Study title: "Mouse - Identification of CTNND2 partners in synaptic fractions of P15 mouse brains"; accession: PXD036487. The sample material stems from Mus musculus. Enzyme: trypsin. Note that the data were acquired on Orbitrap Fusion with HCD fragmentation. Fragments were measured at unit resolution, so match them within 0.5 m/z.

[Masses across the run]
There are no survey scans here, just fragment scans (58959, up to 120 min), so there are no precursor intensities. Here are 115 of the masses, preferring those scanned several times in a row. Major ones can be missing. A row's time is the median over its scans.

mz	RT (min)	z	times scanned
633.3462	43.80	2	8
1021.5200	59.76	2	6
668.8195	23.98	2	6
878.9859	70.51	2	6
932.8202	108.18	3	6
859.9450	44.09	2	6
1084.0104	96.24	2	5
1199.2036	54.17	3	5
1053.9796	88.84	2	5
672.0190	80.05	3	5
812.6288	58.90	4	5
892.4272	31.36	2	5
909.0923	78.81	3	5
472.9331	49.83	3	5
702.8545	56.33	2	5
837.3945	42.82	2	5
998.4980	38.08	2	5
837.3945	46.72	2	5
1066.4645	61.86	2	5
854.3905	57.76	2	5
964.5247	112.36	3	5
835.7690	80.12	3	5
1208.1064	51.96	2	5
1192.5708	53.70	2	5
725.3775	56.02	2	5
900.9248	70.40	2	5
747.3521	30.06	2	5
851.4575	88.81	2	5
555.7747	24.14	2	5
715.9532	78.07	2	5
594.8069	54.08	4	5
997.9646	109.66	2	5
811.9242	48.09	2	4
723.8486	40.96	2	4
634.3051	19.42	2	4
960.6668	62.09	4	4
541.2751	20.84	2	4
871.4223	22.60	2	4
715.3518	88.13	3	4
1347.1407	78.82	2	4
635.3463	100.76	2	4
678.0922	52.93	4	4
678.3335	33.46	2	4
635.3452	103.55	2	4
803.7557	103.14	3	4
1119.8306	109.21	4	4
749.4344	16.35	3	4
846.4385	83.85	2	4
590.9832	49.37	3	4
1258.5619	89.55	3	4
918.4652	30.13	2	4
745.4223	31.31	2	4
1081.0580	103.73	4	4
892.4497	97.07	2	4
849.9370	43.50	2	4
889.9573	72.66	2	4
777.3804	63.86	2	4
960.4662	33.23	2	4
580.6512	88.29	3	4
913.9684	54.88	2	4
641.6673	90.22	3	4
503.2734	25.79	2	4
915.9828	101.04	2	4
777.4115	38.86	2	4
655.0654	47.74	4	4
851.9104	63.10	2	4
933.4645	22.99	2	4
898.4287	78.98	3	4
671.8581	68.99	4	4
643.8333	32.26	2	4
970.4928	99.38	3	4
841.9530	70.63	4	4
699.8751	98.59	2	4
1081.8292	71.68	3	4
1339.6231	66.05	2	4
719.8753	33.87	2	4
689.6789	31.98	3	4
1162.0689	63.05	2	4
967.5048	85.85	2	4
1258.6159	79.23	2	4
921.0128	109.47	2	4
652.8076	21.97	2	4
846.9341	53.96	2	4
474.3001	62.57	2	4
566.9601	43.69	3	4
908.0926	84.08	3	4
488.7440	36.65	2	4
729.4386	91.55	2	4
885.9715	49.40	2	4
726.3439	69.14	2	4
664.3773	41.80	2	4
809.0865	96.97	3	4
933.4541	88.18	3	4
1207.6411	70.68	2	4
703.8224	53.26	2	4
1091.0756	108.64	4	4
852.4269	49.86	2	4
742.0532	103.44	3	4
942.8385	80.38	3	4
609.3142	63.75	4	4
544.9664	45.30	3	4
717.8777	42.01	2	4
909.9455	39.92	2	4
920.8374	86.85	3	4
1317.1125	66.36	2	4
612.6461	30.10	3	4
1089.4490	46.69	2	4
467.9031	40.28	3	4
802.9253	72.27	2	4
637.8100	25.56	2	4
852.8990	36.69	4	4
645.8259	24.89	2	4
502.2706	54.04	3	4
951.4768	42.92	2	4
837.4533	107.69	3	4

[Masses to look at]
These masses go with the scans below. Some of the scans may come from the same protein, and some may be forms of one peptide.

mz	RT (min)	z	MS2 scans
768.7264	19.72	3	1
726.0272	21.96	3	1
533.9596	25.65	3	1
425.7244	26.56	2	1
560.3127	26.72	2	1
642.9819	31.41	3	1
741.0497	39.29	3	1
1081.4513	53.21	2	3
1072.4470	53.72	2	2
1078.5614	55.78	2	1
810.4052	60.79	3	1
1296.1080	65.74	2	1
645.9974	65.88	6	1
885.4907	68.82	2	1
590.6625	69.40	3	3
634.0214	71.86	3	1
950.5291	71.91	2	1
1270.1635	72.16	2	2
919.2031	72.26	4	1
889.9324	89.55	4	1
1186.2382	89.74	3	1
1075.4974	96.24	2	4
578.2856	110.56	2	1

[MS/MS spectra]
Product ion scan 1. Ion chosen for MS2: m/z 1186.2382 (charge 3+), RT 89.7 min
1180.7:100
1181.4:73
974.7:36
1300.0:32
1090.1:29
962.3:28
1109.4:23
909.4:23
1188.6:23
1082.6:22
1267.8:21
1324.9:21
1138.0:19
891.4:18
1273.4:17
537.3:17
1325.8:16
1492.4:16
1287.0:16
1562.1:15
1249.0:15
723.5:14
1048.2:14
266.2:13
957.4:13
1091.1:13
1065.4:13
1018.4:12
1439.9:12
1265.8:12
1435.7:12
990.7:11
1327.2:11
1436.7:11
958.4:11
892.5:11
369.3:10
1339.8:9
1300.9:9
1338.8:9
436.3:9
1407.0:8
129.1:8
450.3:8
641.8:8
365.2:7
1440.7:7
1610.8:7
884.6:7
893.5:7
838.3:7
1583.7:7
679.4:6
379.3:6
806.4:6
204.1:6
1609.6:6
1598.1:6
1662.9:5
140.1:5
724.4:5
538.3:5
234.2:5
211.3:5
Explained peaks: y2 +SK 234.2 | y3 +M 365.2 | y4 +A 436.3 | y6 +NE 679.4 | y8 +TE 909.4 | y11 +LQD 1265.8 | y14 +SEK 1609.6 | y22^2 1273.4 | b14 1610.8 | b17^2 +SHL 974.7 | b18^2 +S 1018.4 | b19^2 +E 1082.6 | b23^2 1324.9 | b25^2 +TE 1439.9 | y8-H2O 891.4 | p-H2O^3 1180.7 | y8-H2O iso1 892.5
Proposed peptide: NAALERVEELEENISHLSEKLQDTENEAMSK
Reliability: strong
Protein: Formin-like protein 2 (Fmnl2, A2APV2)

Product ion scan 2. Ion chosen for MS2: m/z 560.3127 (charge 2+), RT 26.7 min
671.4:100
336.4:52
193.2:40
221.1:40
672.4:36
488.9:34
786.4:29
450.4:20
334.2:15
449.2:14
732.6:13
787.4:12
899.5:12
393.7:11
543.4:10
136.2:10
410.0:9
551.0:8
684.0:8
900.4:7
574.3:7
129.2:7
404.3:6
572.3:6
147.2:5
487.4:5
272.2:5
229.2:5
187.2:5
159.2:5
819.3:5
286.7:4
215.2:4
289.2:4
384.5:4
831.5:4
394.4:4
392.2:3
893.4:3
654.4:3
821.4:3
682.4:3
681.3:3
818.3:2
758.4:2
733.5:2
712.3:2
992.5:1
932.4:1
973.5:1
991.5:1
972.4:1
Explained peaks: y1 +K 147.2 | y3 +TR 404.3 | y5 +AV 574.3 | y6 +P 671.4 | y6^2 336.4 | y7 +D 786.4 | y7^2 393.7 | y8 +L 899.5 | y8^2 450.4 | b2 +GY 221.1 | b3 +L 334.2 | b4 +D 449.2 | b9 973.5 | y1-H2O 129.2 | y6-NH3 654.4 | a2 193.2 | imm(Y) 136.2 | y6 iso1 672.4 | y7 iso1 787.4 | y8 iso1 900.4
Proposed peptide: GYLDPAVTRK
Reliability: very strong
Protein: Formin-like protein 2 (Fmnl2, A2APV2)

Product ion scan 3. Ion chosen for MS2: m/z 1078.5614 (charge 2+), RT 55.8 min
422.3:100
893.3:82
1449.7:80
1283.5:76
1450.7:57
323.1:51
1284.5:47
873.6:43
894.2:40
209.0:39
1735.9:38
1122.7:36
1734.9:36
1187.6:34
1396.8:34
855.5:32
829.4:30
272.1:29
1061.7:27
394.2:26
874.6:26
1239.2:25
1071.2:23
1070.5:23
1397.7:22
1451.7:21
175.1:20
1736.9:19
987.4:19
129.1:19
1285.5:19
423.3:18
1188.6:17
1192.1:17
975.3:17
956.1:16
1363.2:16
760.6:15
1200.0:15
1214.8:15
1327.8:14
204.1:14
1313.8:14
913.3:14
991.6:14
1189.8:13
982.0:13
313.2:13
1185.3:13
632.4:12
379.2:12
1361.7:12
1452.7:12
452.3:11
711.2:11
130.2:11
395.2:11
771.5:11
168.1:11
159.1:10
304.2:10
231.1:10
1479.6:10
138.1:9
Explained peaks: y1 +R 175.1 | y2 +E 304.2 | y7 829.4 | y11 1283.5 | y12 +L 1396.8 | y15 +PLK 1734.9 | b2 +AH 209.0 | b3 +N 323.1 | b4 +V 422.3 | b6 +PL 632.4 | b7 +K 760.6 | b8 +L 873.6 | b12 1327.8 | b18^2 991.6 | b8-H2O 855.5 | a4 394.2 | p-NH3^2 1070.5 | b4 iso1 423.3 | b8 iso1 874.6 | y11 iso1 1284.5 | y12 iso1 1397.7 | y15 iso1 1735.9
Proposed peptide: AHNVPLKLPMPEPGELEER
Reliability: very strong
Protein: Formin-like protein 2 (Fmnl2, A2APV2)

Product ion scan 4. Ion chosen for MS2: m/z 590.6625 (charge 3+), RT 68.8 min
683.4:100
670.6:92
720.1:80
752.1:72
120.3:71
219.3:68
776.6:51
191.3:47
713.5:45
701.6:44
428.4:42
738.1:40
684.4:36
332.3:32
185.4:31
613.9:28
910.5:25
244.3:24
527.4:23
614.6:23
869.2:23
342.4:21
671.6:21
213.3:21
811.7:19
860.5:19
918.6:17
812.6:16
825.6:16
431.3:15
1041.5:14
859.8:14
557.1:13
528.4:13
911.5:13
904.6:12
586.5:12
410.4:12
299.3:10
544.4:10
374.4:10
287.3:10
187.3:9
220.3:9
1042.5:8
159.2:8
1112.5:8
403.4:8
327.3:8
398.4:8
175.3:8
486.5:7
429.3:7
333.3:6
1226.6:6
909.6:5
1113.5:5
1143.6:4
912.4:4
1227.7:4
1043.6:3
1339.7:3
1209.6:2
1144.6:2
Explained peaks: y1 +R 175.3 | y3 +KA 374.4 | y5 +PD 586.5 | y6 +P 683.4 | y8 +NL 910.5 | y9 +M 1041.5 | y10 +A 1112.5 | y10^2 557.1 | y11 +N 1226.6 | y11^2 613.9 | y12 +L 1339.7 | y12^2 670.6 | y13^2 +V 720.1 | y14^2 +I 776.6 | b2 +FA 219.3 | b3 +I 332.3 | b4 +V 431.3 | b8 860.5 | y11-NH3 1209.6 | a2 191.3 | a4 403.4 | b5 or b10^2 544.4 | imm(F) 120.3 | y6 iso1 684.4 | y8 iso1 911.5 | y9 iso1 1042.5 | y10 iso1 1113.5 | y11 iso1 1227.7
Proposed peptide: FAIVLNAMNLPPDKAR
Reliability: very strong
Protein: Formin-like protein 2 (Fmnl2, A2APV2)

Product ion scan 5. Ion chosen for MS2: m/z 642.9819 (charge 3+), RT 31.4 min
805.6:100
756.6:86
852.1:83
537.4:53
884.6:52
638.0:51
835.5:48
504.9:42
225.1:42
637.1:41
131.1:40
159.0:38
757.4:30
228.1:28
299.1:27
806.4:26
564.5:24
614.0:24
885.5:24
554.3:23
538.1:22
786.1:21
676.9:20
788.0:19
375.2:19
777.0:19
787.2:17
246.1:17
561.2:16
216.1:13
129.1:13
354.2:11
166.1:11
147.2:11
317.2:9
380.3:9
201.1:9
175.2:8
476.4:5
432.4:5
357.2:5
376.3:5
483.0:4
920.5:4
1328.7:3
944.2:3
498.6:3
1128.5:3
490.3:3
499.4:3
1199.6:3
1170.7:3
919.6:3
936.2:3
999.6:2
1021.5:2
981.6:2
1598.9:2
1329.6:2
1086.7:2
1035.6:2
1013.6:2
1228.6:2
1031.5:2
Explained peaks: y1 +K 147.2 | y3 +PM 375.2 | y4 +T 476.4 | y7 +DDV 805.6 | y9^2 +RI 538.1 | y15^2 852.1 | y16^2 +H 920.5 | b2 +SH 225.1 | b3 +E 354.2 | b12^2 676.9 | b14^2 +VT 777.0 | y1-H2O 129.1 | y3-H2O 357.2 | y10-H2O 1170.7 | p-H2O^3 637.1 | y3 iso1 376.3 | y7 iso1 806.4
Proposed peptide: SHESQLGNRIDDVTPMK
Reliability: very strong
Protein: Kinase suppressor of Ras 1 (Ksr1, Q61097)

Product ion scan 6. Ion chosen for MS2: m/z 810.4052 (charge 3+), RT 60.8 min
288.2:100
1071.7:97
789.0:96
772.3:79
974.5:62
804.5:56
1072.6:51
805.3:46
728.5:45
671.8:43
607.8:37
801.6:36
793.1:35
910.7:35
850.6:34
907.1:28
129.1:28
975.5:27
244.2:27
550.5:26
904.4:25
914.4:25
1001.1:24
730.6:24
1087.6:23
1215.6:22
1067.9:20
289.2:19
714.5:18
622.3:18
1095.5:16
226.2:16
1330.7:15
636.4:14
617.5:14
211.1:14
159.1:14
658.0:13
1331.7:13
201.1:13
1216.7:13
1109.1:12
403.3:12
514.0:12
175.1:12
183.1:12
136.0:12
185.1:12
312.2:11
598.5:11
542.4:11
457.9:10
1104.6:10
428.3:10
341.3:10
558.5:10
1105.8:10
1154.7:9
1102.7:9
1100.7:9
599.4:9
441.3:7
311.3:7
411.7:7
Explained peaks: y1 +R 175.1 | y2 +L 288.2 | y3 +D 403.3 | y5 +IT 617.5 | y6 +I 730.6 | y8 +ED 974.5 | y9 +I 1087.6 | y11 +GA 1215.6 | y12 +D 1330.7 | y16^2 904.4 | y19^2 +RHV 1100.7 | y20^3 +N 772.3 | b5 622.3 | b7 +YE 914.4 | b7^2 457.9 | b9^2 +GK 550.5 | b10^2 +D 607.8 | b12^2 +GA 671.8 | b13^2 +I 728.5 | b14^2 +E 793.1 | b15^2 +D 850.6 | b16^2 +I 907.1 | b19^2 +ITD 1071.7 | b11^2 or y17^3 636.4 | p-H2O^3 804.5 | imm(Y) 136.0 | y8 iso1 975.5 | y11 iso1 1216.7 | y12 iso1 1331.7
Proposed peptide: DNRHVYEGKDGAIEDIITDLR
Reliability: very strong
Protein: a variant or close relative of Formin-like protein 2 (Fmnl2, A2APV2)

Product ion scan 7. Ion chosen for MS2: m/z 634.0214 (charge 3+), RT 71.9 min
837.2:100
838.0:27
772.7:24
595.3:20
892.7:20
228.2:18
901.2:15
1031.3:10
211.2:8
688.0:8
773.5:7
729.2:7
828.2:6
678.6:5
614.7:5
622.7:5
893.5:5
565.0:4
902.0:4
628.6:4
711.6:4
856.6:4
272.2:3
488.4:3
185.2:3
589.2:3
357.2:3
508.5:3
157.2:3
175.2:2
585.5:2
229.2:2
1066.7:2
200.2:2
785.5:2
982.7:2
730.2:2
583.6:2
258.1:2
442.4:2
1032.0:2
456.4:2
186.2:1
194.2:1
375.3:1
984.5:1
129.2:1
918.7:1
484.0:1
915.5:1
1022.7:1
Explained peaks: y1 +R 175.2 | y4 +ISL 488.4 | y8^2 508.5 | y9^2 +L 565.0 | y10^2 +V 614.7 | y11^2 +Q 678.6 | y12^2 +T 729.2 | y13^2 +S 772.7 | y14^2 +E 837.2 | y15^2 +Q 901.2 | b2 +VQ 228.2 | b3 +E 357.2 | y1-H2O 157.2 | y14-H2O^2 828.2 | y15-H2O^3 595.3 | b2-NH3 211.2 | a2 200.2
Proposed peptide: VQESTQVLRELEISLR
Reliability: very strong
Protein: Formin-like protein 2 (Fmnl2, A2APV2)

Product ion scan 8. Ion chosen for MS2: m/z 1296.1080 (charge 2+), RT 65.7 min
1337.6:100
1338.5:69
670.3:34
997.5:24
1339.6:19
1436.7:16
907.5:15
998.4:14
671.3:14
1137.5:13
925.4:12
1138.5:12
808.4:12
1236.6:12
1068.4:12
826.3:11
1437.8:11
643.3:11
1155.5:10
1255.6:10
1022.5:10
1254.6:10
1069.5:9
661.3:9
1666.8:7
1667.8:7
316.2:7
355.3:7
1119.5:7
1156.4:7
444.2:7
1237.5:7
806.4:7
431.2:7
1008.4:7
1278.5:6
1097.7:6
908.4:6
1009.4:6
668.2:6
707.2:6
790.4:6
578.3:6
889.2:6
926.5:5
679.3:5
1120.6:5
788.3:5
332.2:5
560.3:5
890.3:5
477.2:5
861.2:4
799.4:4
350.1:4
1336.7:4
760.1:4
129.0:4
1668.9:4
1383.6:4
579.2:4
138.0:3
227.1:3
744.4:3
Explained peaks: y3 +PEA 316.2 | y4 +K 444.2 | y6 +PE 670.3 | y7 +E 799.4 | y9 +PT 997.5 | y10 +A 1068.4 | y13 +PGD 1337.6 | y14 +V 1436.7 | y16 +TE 1666.8 | b3 +TFT 350.1 | b6 +VTE 679.3 | b7 +M(+15.99) 826.3 | b8 +V 925.4 | b10 +TE 1155.5 | b11 +V 1254.6 | b3-H2O 332.2 | b4-H2O 431.2 | b6-H2O 661.3 | b7-H2O 808.4 | b8-H2O 907.5 | b9-H2O 1008.4 | b10-H2O 1137.5 | b11-H2O 1236.6 | y6 iso1 671.3 | b8 iso1 926.5 | y10 iso1 1069.5 | b10 iso1 1156.4 | y13 iso1 1338.5 | y14 iso1 1437.8 | y16 iso1 1667.8
Proposed peptide: TFTVTEM(+15.99)VTEVPGDAPTEPEKPEA
Reliability: very strong
Protein: Immunoglobulin G-binding protein G (spg, P06654, Streptococcus sp.), a common contaminant

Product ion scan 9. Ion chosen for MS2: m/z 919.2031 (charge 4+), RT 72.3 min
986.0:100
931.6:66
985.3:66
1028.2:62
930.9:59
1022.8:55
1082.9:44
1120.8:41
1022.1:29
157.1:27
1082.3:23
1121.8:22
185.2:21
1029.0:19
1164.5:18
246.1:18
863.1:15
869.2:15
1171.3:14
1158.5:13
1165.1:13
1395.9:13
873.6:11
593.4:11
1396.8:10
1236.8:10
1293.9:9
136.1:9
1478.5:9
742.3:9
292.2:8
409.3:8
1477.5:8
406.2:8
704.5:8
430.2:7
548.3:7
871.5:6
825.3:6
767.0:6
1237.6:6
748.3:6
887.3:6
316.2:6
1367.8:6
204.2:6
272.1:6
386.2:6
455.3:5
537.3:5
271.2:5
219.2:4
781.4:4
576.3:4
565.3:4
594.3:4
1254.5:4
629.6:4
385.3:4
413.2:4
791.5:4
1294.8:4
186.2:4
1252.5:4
Explained peaks: y2 +PR 272.1 | y3 +N 386.2 | y6 +NNK 742.3 | y14^2 791.5 | y20^3 748.3 | y21^2 +V 1171.3 | y21^3 781.4 | y22^2 +M 1236.8 | y23^2 +N 1293.9 | y23^3 863.1 | y25^2 +GF 1395.9 | y25^3 930.9 | y26^2 +Y 1477.5 | y26^3 985.3 | y27^3 +Q 1028.2 | y28^3 +Y 1082.3 | b2 +AI 185.2 | b3 +M 316.2 | b4 +N 430.2 | b5 +Y 593.4 | b4-NH3 413.2 | b5-NH3 576.3 | a5 565.3 | a2 or y1-H2O 157.1 | imm(Y) 136.1 | b5 iso1 594.3
Proposed peptide: AIMNYQYGFNMVMSHPHAVNEIALSLNNKNPR
Reliability: very strong
Protein: Formin-like protein 2 (Fmnl2, A2APV2)

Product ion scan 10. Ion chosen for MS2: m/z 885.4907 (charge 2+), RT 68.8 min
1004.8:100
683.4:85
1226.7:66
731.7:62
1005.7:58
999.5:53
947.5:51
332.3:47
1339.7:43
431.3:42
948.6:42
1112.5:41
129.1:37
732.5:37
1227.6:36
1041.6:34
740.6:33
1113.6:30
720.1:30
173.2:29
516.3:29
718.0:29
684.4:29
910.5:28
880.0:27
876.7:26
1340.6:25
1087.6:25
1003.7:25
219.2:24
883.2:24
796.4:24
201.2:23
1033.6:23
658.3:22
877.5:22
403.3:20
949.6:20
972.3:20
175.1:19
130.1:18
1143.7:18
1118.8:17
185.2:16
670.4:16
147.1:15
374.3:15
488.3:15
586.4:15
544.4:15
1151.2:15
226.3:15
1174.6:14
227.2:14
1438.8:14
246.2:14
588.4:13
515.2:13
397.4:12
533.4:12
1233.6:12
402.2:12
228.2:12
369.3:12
The same neutral mass as scan 4, at another charge and at about the same time. The peaks in common include scan 4's y6, y8, y9, y10, y11, y12, y12^2 and y13^2.
Explained peaks: y1 +R 175.1 | y2 +A 246.2 | y3 +K 374.3 | y5 +PD 586.4 | y6 +P 683.4 | y7 +L 796.4 | y8 +N 910.5 | y9 +M 1041.6 | y10 +A 1112.5 | y11 +N 1226.7 | y12 +L 1339.7 | y12^2 670.4 | y13 +V 1438.8 | y13^2 720.1 | b2 +FA 219.2 | b3 +I 332.3 | b4 +V 431.3 | b5 +L 544.4 | b6 +N 658.3 | b10 1087.6 | b2-H2O 201.2 | a4 403.3 | a5 516.3 | p-H2O^2 876.7 | y6 iso1 684.4 | y10 iso1 1113.6 | y11 iso1 1227.6 | y12 iso1 1340.6
Proposed peptide: FAIVLNAMNLPPDKAR
Reliability: very strong
Protein: Formin-like protein 2 (Fmnl2, A2APV2)

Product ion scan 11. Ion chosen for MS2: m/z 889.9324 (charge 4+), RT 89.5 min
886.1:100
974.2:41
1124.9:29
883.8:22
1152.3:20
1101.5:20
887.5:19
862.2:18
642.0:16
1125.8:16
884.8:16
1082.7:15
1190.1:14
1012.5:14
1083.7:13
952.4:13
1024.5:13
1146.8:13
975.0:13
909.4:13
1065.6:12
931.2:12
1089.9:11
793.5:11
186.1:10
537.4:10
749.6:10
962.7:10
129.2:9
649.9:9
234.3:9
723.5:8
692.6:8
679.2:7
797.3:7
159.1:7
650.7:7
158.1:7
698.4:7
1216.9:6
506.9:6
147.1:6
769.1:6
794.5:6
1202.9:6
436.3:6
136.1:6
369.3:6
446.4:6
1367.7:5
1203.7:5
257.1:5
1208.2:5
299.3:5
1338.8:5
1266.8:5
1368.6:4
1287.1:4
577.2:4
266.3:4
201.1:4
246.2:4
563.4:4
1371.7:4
The same neutral mass as scan 1, in a different charge state and at about the same time. The peaks in common include scan 1's b17^2, b19^2, y2, y4, y6 and y8.
Explained peaks: y1 +K 147.1 | y2 +S 234.3 | y4 +AM 436.3 | y6 +NE 679.2 | y8 +TE 909.4 | y9 +D 1024.5 | y15^2 862.2 | y17^2 +SH 974.2 | y17^3 649.9 | y21^2 1216.9 | y29^3 1124.9 | b2 +NA 186.1 | b3 +A 257.1 | b9 1012.5 | b9^2 506.9 | b10^2 +L 563.4 | b12^2 +EE 692.6 | b13^2 +N 749.6 | b17^2 975.0 | b19^2 +SE 1082.7 | b20^2 +K 1146.8 | b23^3 +LQD 883.8 | a2 158.1 | y1-H2O or b3^2 129.2 | y20^2 or y10 1152.3
Proposed peptide: NAALERVEELEENISHLSEKLQDTENEAMSK
Reliability: very strong
Protein: Formin-like protein 2 (Fmnl2, A2APV2)

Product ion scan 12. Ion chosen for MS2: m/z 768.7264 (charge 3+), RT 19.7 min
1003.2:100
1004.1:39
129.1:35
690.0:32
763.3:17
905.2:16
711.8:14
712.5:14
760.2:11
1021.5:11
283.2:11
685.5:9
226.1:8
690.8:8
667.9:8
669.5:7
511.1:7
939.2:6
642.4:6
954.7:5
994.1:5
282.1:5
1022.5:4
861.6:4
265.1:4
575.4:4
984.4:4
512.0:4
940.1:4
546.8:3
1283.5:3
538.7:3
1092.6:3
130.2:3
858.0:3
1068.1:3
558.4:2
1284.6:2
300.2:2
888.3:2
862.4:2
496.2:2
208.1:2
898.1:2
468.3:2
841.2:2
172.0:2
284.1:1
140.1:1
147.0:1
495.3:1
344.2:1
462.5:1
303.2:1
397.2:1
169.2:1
Explained peaks: y1 +K 147.0 | y4 +AHR 511.1 | y8 1021.5 | y9 +A 1092.6 | y9^2 546.8 | y14^2 861.6 | y15^2 +S 905.2 | y17^2 +PV 1003.2 | y18^3 +K 711.8 | b2 +GN 172.0 | b3 +K 300.2 | b5 +PV 496.2 | b12 1283.5 | y1-H2O 129.1 | b3-H2O 282.1 | b16-H2O^2 888.3 | b6-H2O^2 or b3-NH3 283.2 | y8 iso1 1022.5 | b12 iso1 1284.6
Proposed peptide: GNKPVSYEEAHAPHYIAHRK
Reliability: very strong
Protein: Small ribosomal subunit protein uS3m (Mrps24, Q9CQV5)

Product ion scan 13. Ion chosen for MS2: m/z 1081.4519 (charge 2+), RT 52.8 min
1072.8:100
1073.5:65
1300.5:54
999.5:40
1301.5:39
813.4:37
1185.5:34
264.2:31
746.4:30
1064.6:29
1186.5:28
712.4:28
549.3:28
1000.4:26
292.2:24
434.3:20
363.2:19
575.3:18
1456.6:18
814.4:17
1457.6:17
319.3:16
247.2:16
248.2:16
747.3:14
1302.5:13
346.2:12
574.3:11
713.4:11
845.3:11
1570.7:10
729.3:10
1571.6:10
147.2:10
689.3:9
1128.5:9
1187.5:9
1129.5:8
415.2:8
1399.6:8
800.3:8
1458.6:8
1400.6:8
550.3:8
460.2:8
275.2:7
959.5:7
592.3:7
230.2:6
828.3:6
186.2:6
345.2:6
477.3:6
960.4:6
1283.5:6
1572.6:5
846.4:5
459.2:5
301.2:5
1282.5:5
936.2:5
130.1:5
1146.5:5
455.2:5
Explained peaks: y1 +K 147.2 | y2 +T 248.2 | y3 +A 319.3 | y4 +D 434.3 | y5 +D 549.3 | y6 +Y 712.4 | y7 +T 813.4 | y8 +W 999.5 | y9 +E 1128.5 | y10 +G 1185.5 | y11 +D 1300.5 | y12 +V 1399.6 | y13 +G 1456.6 | y14 +N 1570.7 | y17^2 +AND 936.2 | b2 +QY 292.2 | b3 +A 363.2 | b4 +N 477.3 | b5 +D 592.3 | y1-NH3 130.1 | y2-H2O 230.2 | y3-H2O 301.2 | y11-H2O 1282.5 | y11-NH3 1283.5 | b2-NH3 275.2 | b3-H2O 345.2 | b3-NH3 346.2 | b4-H2O 459.2 | b4-NH3 460.2 | b5-H2O 574.3 | b5-NH3 575.3 | b6-NH3 689.3 | b7-NH3 746.4 | b8-NH3 845.3 | b9-H2O 959.5 | b11-NH3 1146.5 | a2 264.2 | p-H2O^2 1072.8 | y5 iso1 550.3 | y6 iso1 713.4 | b7-NH3 iso1 747.3 | y7 iso1 814.4 | b8-NH3 iso1 846.4 | y8 iso1 1000.4 | y10 iso1 1186.5 | y11 iso1 1301.5 | y12 iso1 1400.6 | y13 iso1 1457.6 | y14 iso1 1571.6
Proposed peptide: QYANDNGVDGEWTYDDATK
Reliability: very strong
Protein: Immunoglobulin G-binding protein G (spg, P06654, Streptococcus sp.), a common contaminant

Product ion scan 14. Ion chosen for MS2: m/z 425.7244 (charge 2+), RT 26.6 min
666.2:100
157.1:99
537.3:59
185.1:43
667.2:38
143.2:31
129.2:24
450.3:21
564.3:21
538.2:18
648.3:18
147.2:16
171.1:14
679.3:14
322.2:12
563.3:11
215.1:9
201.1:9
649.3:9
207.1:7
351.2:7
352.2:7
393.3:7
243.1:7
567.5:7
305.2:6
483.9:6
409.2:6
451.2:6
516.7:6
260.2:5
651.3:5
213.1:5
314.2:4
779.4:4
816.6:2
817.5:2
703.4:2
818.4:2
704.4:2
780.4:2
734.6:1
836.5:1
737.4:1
Explained peaks: y2 +FR 322.2 | y3 +A 393.3 | y4 +G 450.3 | y5 +S 537.3 | y6 +E 666.2 | y7 +L 779.4 | b2 +AL 185.1 | b3 +E 314.2 | y2-NH3 305.2 | y5-H2O^2 260.2 | y6-H2O 648.3 | a2 or y1-H2O 157.1 | y4 iso1 451.2 | y5 iso1 538.2 | y6 iso1 667.2 | y7 iso1 780.4
Proposed peptide: ALESGAFR
Reliability: very strong
Protein: Leucine-rich repeat-containing protein 24 (Lrrc24, Q8BHA1)

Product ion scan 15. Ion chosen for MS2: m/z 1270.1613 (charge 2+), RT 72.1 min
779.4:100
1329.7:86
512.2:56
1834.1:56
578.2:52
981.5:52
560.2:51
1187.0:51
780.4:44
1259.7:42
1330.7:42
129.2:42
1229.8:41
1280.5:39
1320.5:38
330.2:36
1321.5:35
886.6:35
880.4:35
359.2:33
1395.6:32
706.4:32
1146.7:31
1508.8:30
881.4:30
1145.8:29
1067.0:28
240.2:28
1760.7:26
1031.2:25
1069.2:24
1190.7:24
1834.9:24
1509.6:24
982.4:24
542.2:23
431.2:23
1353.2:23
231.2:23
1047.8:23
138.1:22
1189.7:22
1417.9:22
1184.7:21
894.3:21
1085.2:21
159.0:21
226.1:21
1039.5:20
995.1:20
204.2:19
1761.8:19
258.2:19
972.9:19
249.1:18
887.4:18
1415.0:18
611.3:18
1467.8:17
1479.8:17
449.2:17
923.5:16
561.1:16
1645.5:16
Explained peaks: y4 512.2 | y5 +V 611.3 | y7 +PA 779.4 | y8 +T 880.4 | y12 1280.5 | y13 +D 1395.6 | y14 +I 1508.8 | y17 +PEV 1834.1 | y18^2 +K 981.5 | b2 +FT 249.1 | b4 +VT 449.2 | b5 +E 578.2 | b6 +K 706.4 | b11 1259.7 | b16 1760.7 | y1-H2O 129.2 | b2-H2O 231.2 | b3-H2O 330.2 | b4-H2O 431.2 | b5-H2O 560.2 | b5-H2O iso1 561.1 | y7 iso1 780.4 | y14 iso1 1509.6 | b16 iso1 1761.8 | y17 iso1 1834.9
Proposed peptide: FTVTEKPEVIDASELTPAVTTYK
Reliability: very strong
Protein: Immunoglobulin G-binding protein G (spg, P06654, Streptococcus sp.), a common contaminant

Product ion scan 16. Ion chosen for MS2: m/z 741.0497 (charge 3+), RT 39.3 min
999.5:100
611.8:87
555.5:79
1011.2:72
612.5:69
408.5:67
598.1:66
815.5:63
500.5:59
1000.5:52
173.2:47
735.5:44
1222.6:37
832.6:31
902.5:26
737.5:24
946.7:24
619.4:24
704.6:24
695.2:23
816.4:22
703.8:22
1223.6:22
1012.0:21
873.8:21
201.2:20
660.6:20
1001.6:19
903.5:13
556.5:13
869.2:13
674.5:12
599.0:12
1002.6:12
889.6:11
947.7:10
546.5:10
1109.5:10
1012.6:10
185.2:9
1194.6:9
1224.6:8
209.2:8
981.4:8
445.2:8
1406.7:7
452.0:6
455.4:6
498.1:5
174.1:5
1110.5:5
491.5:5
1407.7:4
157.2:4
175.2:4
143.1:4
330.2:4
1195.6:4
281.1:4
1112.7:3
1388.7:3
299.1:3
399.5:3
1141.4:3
Explained peaks: y6 619.4 | y8 +PV 815.5 | y9 +S 902.5 | y9^2 452.0 | y10 +P 999.5 | y10^2 500.5 | y11 +L 1112.7 | y16^2 832.6 | y18^2 +DL 946.7 | y19^2 +E 1011.2 | y19^3 674.5 | b2 +SI 201.2 | b3 +E 330.2 | b4 +D 445.2 | b10 1109.5 | b11 +L 1222.6 | b11^2 611.8 | b12^2 +P 660.6 | b13 +S 1406.7 | b13^2 703.8 | y1-H2O 157.2 | y10-H2O^2 491.5 | b10-H2O^2 546.5 | b13-H2O 1388.7 | a2 173.2 | b11^3 or y8^2 408.5 | b10^2 or y16^3 555.5 | y8 iso1 816.4 | y9 iso1 903.5 | y10 iso1 1000.5 | b10 iso1 1110.5 | b11 iso1 1223.6 | b13 iso1 1407.7
Proposed peptide: SIEDLHRGSNLPSPVGNSVSR
Reliability: very strong
Protein: Formin-like protein 2 (Fmnl2, A2APV2)

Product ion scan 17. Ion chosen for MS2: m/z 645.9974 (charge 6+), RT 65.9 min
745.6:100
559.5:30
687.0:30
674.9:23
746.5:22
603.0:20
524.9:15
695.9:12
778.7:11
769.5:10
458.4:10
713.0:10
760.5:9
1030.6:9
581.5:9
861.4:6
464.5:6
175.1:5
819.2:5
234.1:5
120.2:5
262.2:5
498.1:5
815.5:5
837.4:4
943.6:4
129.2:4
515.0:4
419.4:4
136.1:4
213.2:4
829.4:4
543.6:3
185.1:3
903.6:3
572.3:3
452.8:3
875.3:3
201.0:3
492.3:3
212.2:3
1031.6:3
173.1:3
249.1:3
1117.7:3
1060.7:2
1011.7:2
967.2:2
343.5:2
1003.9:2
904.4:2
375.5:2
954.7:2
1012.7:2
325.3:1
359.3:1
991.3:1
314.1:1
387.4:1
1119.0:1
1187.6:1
Explained peaks: y1 +R 175.1 | y8^2 515.0 | y15^2 903.6 | y17^3 +TD 674.9 | y19^2 +PD 1117.7 | y19^3 745.6 | y20^3 +V 778.7 | y22^3 +TF 861.4 | b8 837.4 | b8^2 419.4 | b10^2 +PN 524.9 | b11^2 +L 581.5 | b13^2 +QT 695.9 | b14^2 +F 769.5 | b10-H2O 1030.6 | b13-H2O^2 687.0 | b14-H2O^2 760.5 | a1 129.2 | imm(F) 120.2 | b10-H2O iso1 1031.6
Proposed peptide: RPSGSQHSPNLQTFVPDTDGTVFFPERRPSPFLR isolated at M+1
Reliability: strong
Protein: Rho GTPase-activating protein 39 (Arhgap39, P59281)

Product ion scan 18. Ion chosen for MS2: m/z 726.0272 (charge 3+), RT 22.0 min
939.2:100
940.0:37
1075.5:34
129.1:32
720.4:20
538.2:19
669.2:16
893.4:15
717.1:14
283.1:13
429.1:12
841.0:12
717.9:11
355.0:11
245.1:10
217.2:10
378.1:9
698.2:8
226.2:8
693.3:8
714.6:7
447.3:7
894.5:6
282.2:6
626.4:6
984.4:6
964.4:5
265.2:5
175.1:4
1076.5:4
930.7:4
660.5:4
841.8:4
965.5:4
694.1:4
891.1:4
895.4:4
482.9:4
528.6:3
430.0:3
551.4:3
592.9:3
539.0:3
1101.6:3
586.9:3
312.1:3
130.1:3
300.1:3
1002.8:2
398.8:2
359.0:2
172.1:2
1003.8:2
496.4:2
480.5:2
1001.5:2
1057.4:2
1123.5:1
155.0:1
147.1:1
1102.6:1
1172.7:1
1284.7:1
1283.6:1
Relative to scan 12, the neutral mass is about 128.10 Da lighter. Recurring here: that scan's b2, b3 and b12. Shifted by that mass, divided by the ion's charge: scan 12's y8 to 893.4 (y7 here), y9 to 964.4 (y8 here), y9^2 to 482.9 (y8^2 here), y17^2 to 939.2 (y16^2 here), y18^3 to 669.2 (y17^3 here).
Explained peaks: y1 +R 175.1 | y2 +H 312.1 | y7 893.4 | y7^2 447.3 | y8 +A 964.4 | y8^2 482.9 | y9 +H 1101.6 | y9^2 551.4 | y10 +A 1172.7 | y10^2 586.9 | y16^2 939.2 | y16^3 626.4 | y17^3 +K 669.2 | b2 +GN 172.1 | b3 +K 300.1 | b10 1075.5 | b10^2 538.2 | b12 +HA 1283.6 | b3-H2O 282.2 | b3-NH3 283.1 | y14^2 or b15^2 841.0 | p-H2O^3 720.4 | y7 iso1 894.5 | y8 iso1 965.5 | b10 iso1 1076.5 | y9 iso1 1102.6
Proposed peptide: GNKPVSYEEAHAPHYIAHR
Reliability: very strong
Protein: Small ribosomal subunit protein uS3m (Mrps24, Q9CQV5)

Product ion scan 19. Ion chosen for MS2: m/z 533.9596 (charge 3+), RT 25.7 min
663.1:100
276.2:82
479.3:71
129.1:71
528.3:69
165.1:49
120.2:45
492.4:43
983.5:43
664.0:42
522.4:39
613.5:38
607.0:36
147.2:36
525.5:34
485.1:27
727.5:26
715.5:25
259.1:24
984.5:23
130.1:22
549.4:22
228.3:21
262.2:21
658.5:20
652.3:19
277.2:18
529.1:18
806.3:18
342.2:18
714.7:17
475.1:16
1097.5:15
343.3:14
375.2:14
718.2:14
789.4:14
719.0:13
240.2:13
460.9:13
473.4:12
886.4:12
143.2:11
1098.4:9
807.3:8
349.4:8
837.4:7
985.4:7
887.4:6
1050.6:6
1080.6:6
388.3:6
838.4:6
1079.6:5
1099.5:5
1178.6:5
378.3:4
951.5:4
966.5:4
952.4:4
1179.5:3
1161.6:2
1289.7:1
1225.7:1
Explained peaks: y1 +K 147.2 | y3 +IQ 388.3 | y5 +TY 652.3 | y6 +H 789.4 | y7 +P 886.4 | y8 +P 983.5 | y8^2 492.4 | y9 +N 1097.5 | y9^2 549.4 | y10 +K 1225.7 | y10^2 613.5 | y11^2 +V 663.1 | b2 +FQ 276.2 | b3 +V 375.2 | b8^2 475.1 | b9^2 +T 525.5 | b10^2 +Y 607.0 | y1-H2O 129.1 | y8-NH3 966.5 | y9-H2O 1079.6 | y9-NH3 1080.6 | b2-NH3 259.1 | p-H2O^3 528.3 | imm(F) 120.2 | y7 iso1 887.4 | y8 iso1 984.5 | y9 iso1 1098.4
Proposed peptide: FQVKNPPHTYIQK
Reliability: very strong
Protein: Formin-like protein 2 (Fmnl2, A2APV2) (or a close relative)

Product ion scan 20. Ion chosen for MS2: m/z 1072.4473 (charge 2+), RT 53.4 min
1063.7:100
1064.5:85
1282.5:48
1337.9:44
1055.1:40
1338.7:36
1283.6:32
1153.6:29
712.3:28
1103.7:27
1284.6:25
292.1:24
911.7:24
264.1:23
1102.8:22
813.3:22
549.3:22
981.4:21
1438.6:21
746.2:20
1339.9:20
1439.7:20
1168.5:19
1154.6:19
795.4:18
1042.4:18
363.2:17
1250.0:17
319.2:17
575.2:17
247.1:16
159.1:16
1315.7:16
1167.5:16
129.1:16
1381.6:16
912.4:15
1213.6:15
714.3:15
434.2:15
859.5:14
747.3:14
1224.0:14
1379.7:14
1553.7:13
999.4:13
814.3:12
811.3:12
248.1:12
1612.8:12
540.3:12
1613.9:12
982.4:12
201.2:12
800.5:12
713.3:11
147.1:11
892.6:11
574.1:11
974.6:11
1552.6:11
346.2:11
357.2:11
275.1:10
Relative to scan 13, the neutral mass is about 18.01 Da lighter. Recurring here: scan 13's b3, y1, y3, y4, y5, y6, y7 and y8. Moved by the same mass: that scan's y10 to 1167.5, y11 to 1282.5, y12 to 1381.6, y13 to 1438.6, y14 to 1552.6.
Explained peaks: y1 +K 147.1 | y3 +AT 319.2 | y4 +D 434.2 | y5 +D 549.3 | y6 +Y 712.3 | y7 +T 813.3 | y8 +W 999.4 | y10 +GE(-18.01) 1167.5 | y11 +D 1282.5 | y12 +V 1381.6 | y13 +G 1438.6 | y14 +N 1552.6 | b2 +QY 292.1 | b3 +A 363.2 | y1-H2O 129.1 | y7-H2O 795.4 | y8-H2O 981.4 | b2-NH3 275.1 | b3-NH3 346.2 | b5-H2O 574.1 | b5-NH3 575.2 | b7-NH3 746.2 | a2 264.1 | p-H2O^2 1063.7 | imm(W) 159.1 | y6 iso1 713.3 | y7 iso1 814.3 | y11 iso1 1283.6 | y13 iso1 1439.7
Proposed peptide: QYANDNGVDGE(-18.01)WTYDDATK
Reliability: moderate
Alternatives: QYANDNGVD(-18.01)GEWTYDDATK, very weak
Same sequence; the site is what is uncertain.
Protein: Immunoglobulin G-binding protein G (spg, P06654, Streptococcus sp.), a common contaminant

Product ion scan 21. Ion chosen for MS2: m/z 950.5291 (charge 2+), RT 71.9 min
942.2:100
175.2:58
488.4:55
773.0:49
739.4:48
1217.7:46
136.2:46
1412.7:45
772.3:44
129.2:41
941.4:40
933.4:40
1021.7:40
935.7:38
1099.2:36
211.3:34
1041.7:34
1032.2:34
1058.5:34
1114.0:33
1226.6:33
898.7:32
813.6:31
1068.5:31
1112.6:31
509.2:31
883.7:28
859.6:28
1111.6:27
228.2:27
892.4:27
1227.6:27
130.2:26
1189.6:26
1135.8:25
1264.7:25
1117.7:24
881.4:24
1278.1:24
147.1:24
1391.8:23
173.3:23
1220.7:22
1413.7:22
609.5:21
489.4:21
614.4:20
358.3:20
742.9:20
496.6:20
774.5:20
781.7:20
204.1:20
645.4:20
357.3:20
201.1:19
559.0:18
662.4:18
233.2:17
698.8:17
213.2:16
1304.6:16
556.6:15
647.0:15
The same neutral mass as scan 7, in a different charge state and at about the same time. Recurring here: that scan's b2, b3, y1, y4 and y10^2.
Explained peaks: y1 +R 175.2 | y4 +ISL 488.4 | y7 +ELE 859.6 | y10^2 +VLR 614.4 | b2 +VQ 228.2 | b3 +E 357.3 | b7 772.3 | b9 +LR 1041.7 | b12 +ELE 1412.7 | y3-NH3 358.3 | b2-NH3 211.3 | a6 645.4 | p-H2O^2 941.4 | y4 iso1 489.4 | b12 iso1 1413.7
Proposed peptide: VQESTQVLRELEISLR
Reliability: strong
Protein: Formin-like protein 2 (Fmnl2, A2APV2)

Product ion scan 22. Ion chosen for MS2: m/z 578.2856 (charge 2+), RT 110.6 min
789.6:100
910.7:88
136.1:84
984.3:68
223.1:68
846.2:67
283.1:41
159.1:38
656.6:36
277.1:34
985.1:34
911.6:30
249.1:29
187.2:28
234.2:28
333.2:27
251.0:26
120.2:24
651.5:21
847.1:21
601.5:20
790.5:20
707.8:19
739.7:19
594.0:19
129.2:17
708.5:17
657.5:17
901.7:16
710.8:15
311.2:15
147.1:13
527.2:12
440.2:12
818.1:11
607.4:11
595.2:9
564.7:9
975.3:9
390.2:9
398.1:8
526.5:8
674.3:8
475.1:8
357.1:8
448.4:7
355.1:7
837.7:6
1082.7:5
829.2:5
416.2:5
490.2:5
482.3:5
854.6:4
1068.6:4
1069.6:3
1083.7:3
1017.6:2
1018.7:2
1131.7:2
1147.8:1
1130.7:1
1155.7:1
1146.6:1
Explained peaks: y1 +K 147.1 | y2 +S 234.2 | y8 910.7 | y10 +AS 1068.6 | b2 +SA 159.1 | y1-H2O 129.2 | y9-H2O^2 490.2 | b4-NH3 357.1 | imm(Y) 136.1 | y8 iso1 911.6 | y10 iso1 1069.6
Proposed peptide: SASQGKAYESK
Reliability: very weak
Protein: Zinc finger protein 22 (Znf22, Q9ERU3), if the peptide is right

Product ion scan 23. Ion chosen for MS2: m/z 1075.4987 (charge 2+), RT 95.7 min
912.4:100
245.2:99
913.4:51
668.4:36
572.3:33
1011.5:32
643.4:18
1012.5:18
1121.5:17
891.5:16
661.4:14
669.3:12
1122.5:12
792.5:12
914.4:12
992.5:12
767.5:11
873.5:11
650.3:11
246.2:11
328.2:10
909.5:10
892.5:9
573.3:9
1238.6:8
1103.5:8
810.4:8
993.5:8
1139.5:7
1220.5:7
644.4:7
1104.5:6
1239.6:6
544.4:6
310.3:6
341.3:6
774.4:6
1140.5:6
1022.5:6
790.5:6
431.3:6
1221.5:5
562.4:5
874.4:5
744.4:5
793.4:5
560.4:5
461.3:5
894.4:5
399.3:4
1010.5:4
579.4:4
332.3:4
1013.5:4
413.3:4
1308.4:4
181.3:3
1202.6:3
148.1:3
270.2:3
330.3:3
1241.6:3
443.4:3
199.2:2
Explained peaks: y1 +E 148.1 | y2 +P 245.2 | y5 +PTE 572.3 | y6 +A 643.4 | y9 +PGD 912.4 | y10 +V 1011.5 | y12 +TE 1241.6 | b7 810.4 | b8 +V 909.5 | b9 +T 1010.5 | b10 +E 1139.5 | b11 +V 1238.6 | y9-H2O 894.4 | b3-H2O 332.3 | b4-H2O 431.3 | b6-H2O 661.4 | b7-H2O 792.5 | b8-H2O 891.5 | b9-H2O 992.5 | b10-H2O 1121.5 | y5 iso1 573.3 | y6 iso1 644.4 | b8-H2O iso1 892.5 | y9 iso1 913.4 | y10 iso1 1012.5 | b10-H2O iso1 1122.5 | b11 iso1 1239.6
Proposed peptide: TFTVTEMVTEVPGDAPTEPE
Reliability: strong
Protein: Immunoglobulin G-binding protein G (spg, P06654, Streptococcus sp.), a common contaminant

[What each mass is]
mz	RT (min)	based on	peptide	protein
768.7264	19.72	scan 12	GNKPVSYEEAHAPHYIAHRK	Mrps24
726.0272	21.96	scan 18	GNKPVSYEEAHAPHYIAHR	Mrps24
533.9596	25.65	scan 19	FQVKNPPHTYIQK	Fmnl2 (or a close relative)
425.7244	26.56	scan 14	ALESGAFR	Lrrc24
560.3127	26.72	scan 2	GYLDPAVTRK	Fmnl2
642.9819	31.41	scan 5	SHESQLGNRIDDVTPMK	Ksr1
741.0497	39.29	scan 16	SIEDLHRGSNLPSPVGNSVSR	Fmnl2
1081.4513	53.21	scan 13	QYANDNGVDGEWTYDDATK	spg of Streptococcus sp., a contaminant
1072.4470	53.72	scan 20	QYANDNGVDGE(-18.01)WTYDDATK (site uncertain)	spg of Streptococcus sp., a contaminant
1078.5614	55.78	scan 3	AHNVPLKLPMPEPGELEER	Fmnl2
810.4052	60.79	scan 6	DNRHVYEGKDGAIEDIITDLR	a variant or close relative of Fmnl2
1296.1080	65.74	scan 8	TFTVTEM(+15.99)VTEVPGDAPTEPEKPEA	spg of Streptococcus sp., a contaminant
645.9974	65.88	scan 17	RPSGSQHSPNLQTFVPDTDGTVFFPERRPSPFLR isolated at M+1	Arhgap39
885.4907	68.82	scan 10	FAIVLNAMNLPPDKAR	Fmnl2
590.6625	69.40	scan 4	FAIVLNAMNLPPDKAR	Fmnl2
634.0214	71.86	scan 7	VQESTQVLRELEISLR	Fmnl2
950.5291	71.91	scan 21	VQESTQVLRELEISLR	Fmnl2
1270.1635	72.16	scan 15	FTVTEKPEVIDASELTPAVTTYK	spg of Streptococcus sp., a contaminant
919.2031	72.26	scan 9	AIMNYQYGFNMVMSHPHAVNEIALSLNNKNPR	Fmnl2
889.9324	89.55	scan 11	NAALERVEELEENISHLSEKLQDTENEAMSK	Fmnl2
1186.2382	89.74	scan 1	NAALERVEELEENISHLSEKLQDTENEAMSK	Fmnl2
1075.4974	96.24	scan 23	TFTVTEMVTEVPGDAPTEPE	spg of Streptococcus sp., a contaminant
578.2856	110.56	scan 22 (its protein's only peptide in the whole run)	SASQGKAYESK (only a guess)	Znf22, if the peptide is right (rests on one peptide)

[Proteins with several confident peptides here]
- Scans 1, 2, 3, 4, 6, 7, 9, 10, 11, 16, 19 and 21: 9 peptides of Formin-like protein 2 (Fmnl2, A2APV2) or of its close relatives.
- Scans 8, 13, 15, 20 and 23: 4 peptides of Immunoglobulin G-binding protein G (spg, P06654, Streptococcus sp.), a common contaminant. These scans cover residues 258-276, 278-300 and 347-370 of its 448 residues.
- Scans 12 and 18: 2 peptides of Small ribosomal subunit protein uS3m (Mrps24, Q9CQV5). These scans cover residues 47-66 of its 167 residues.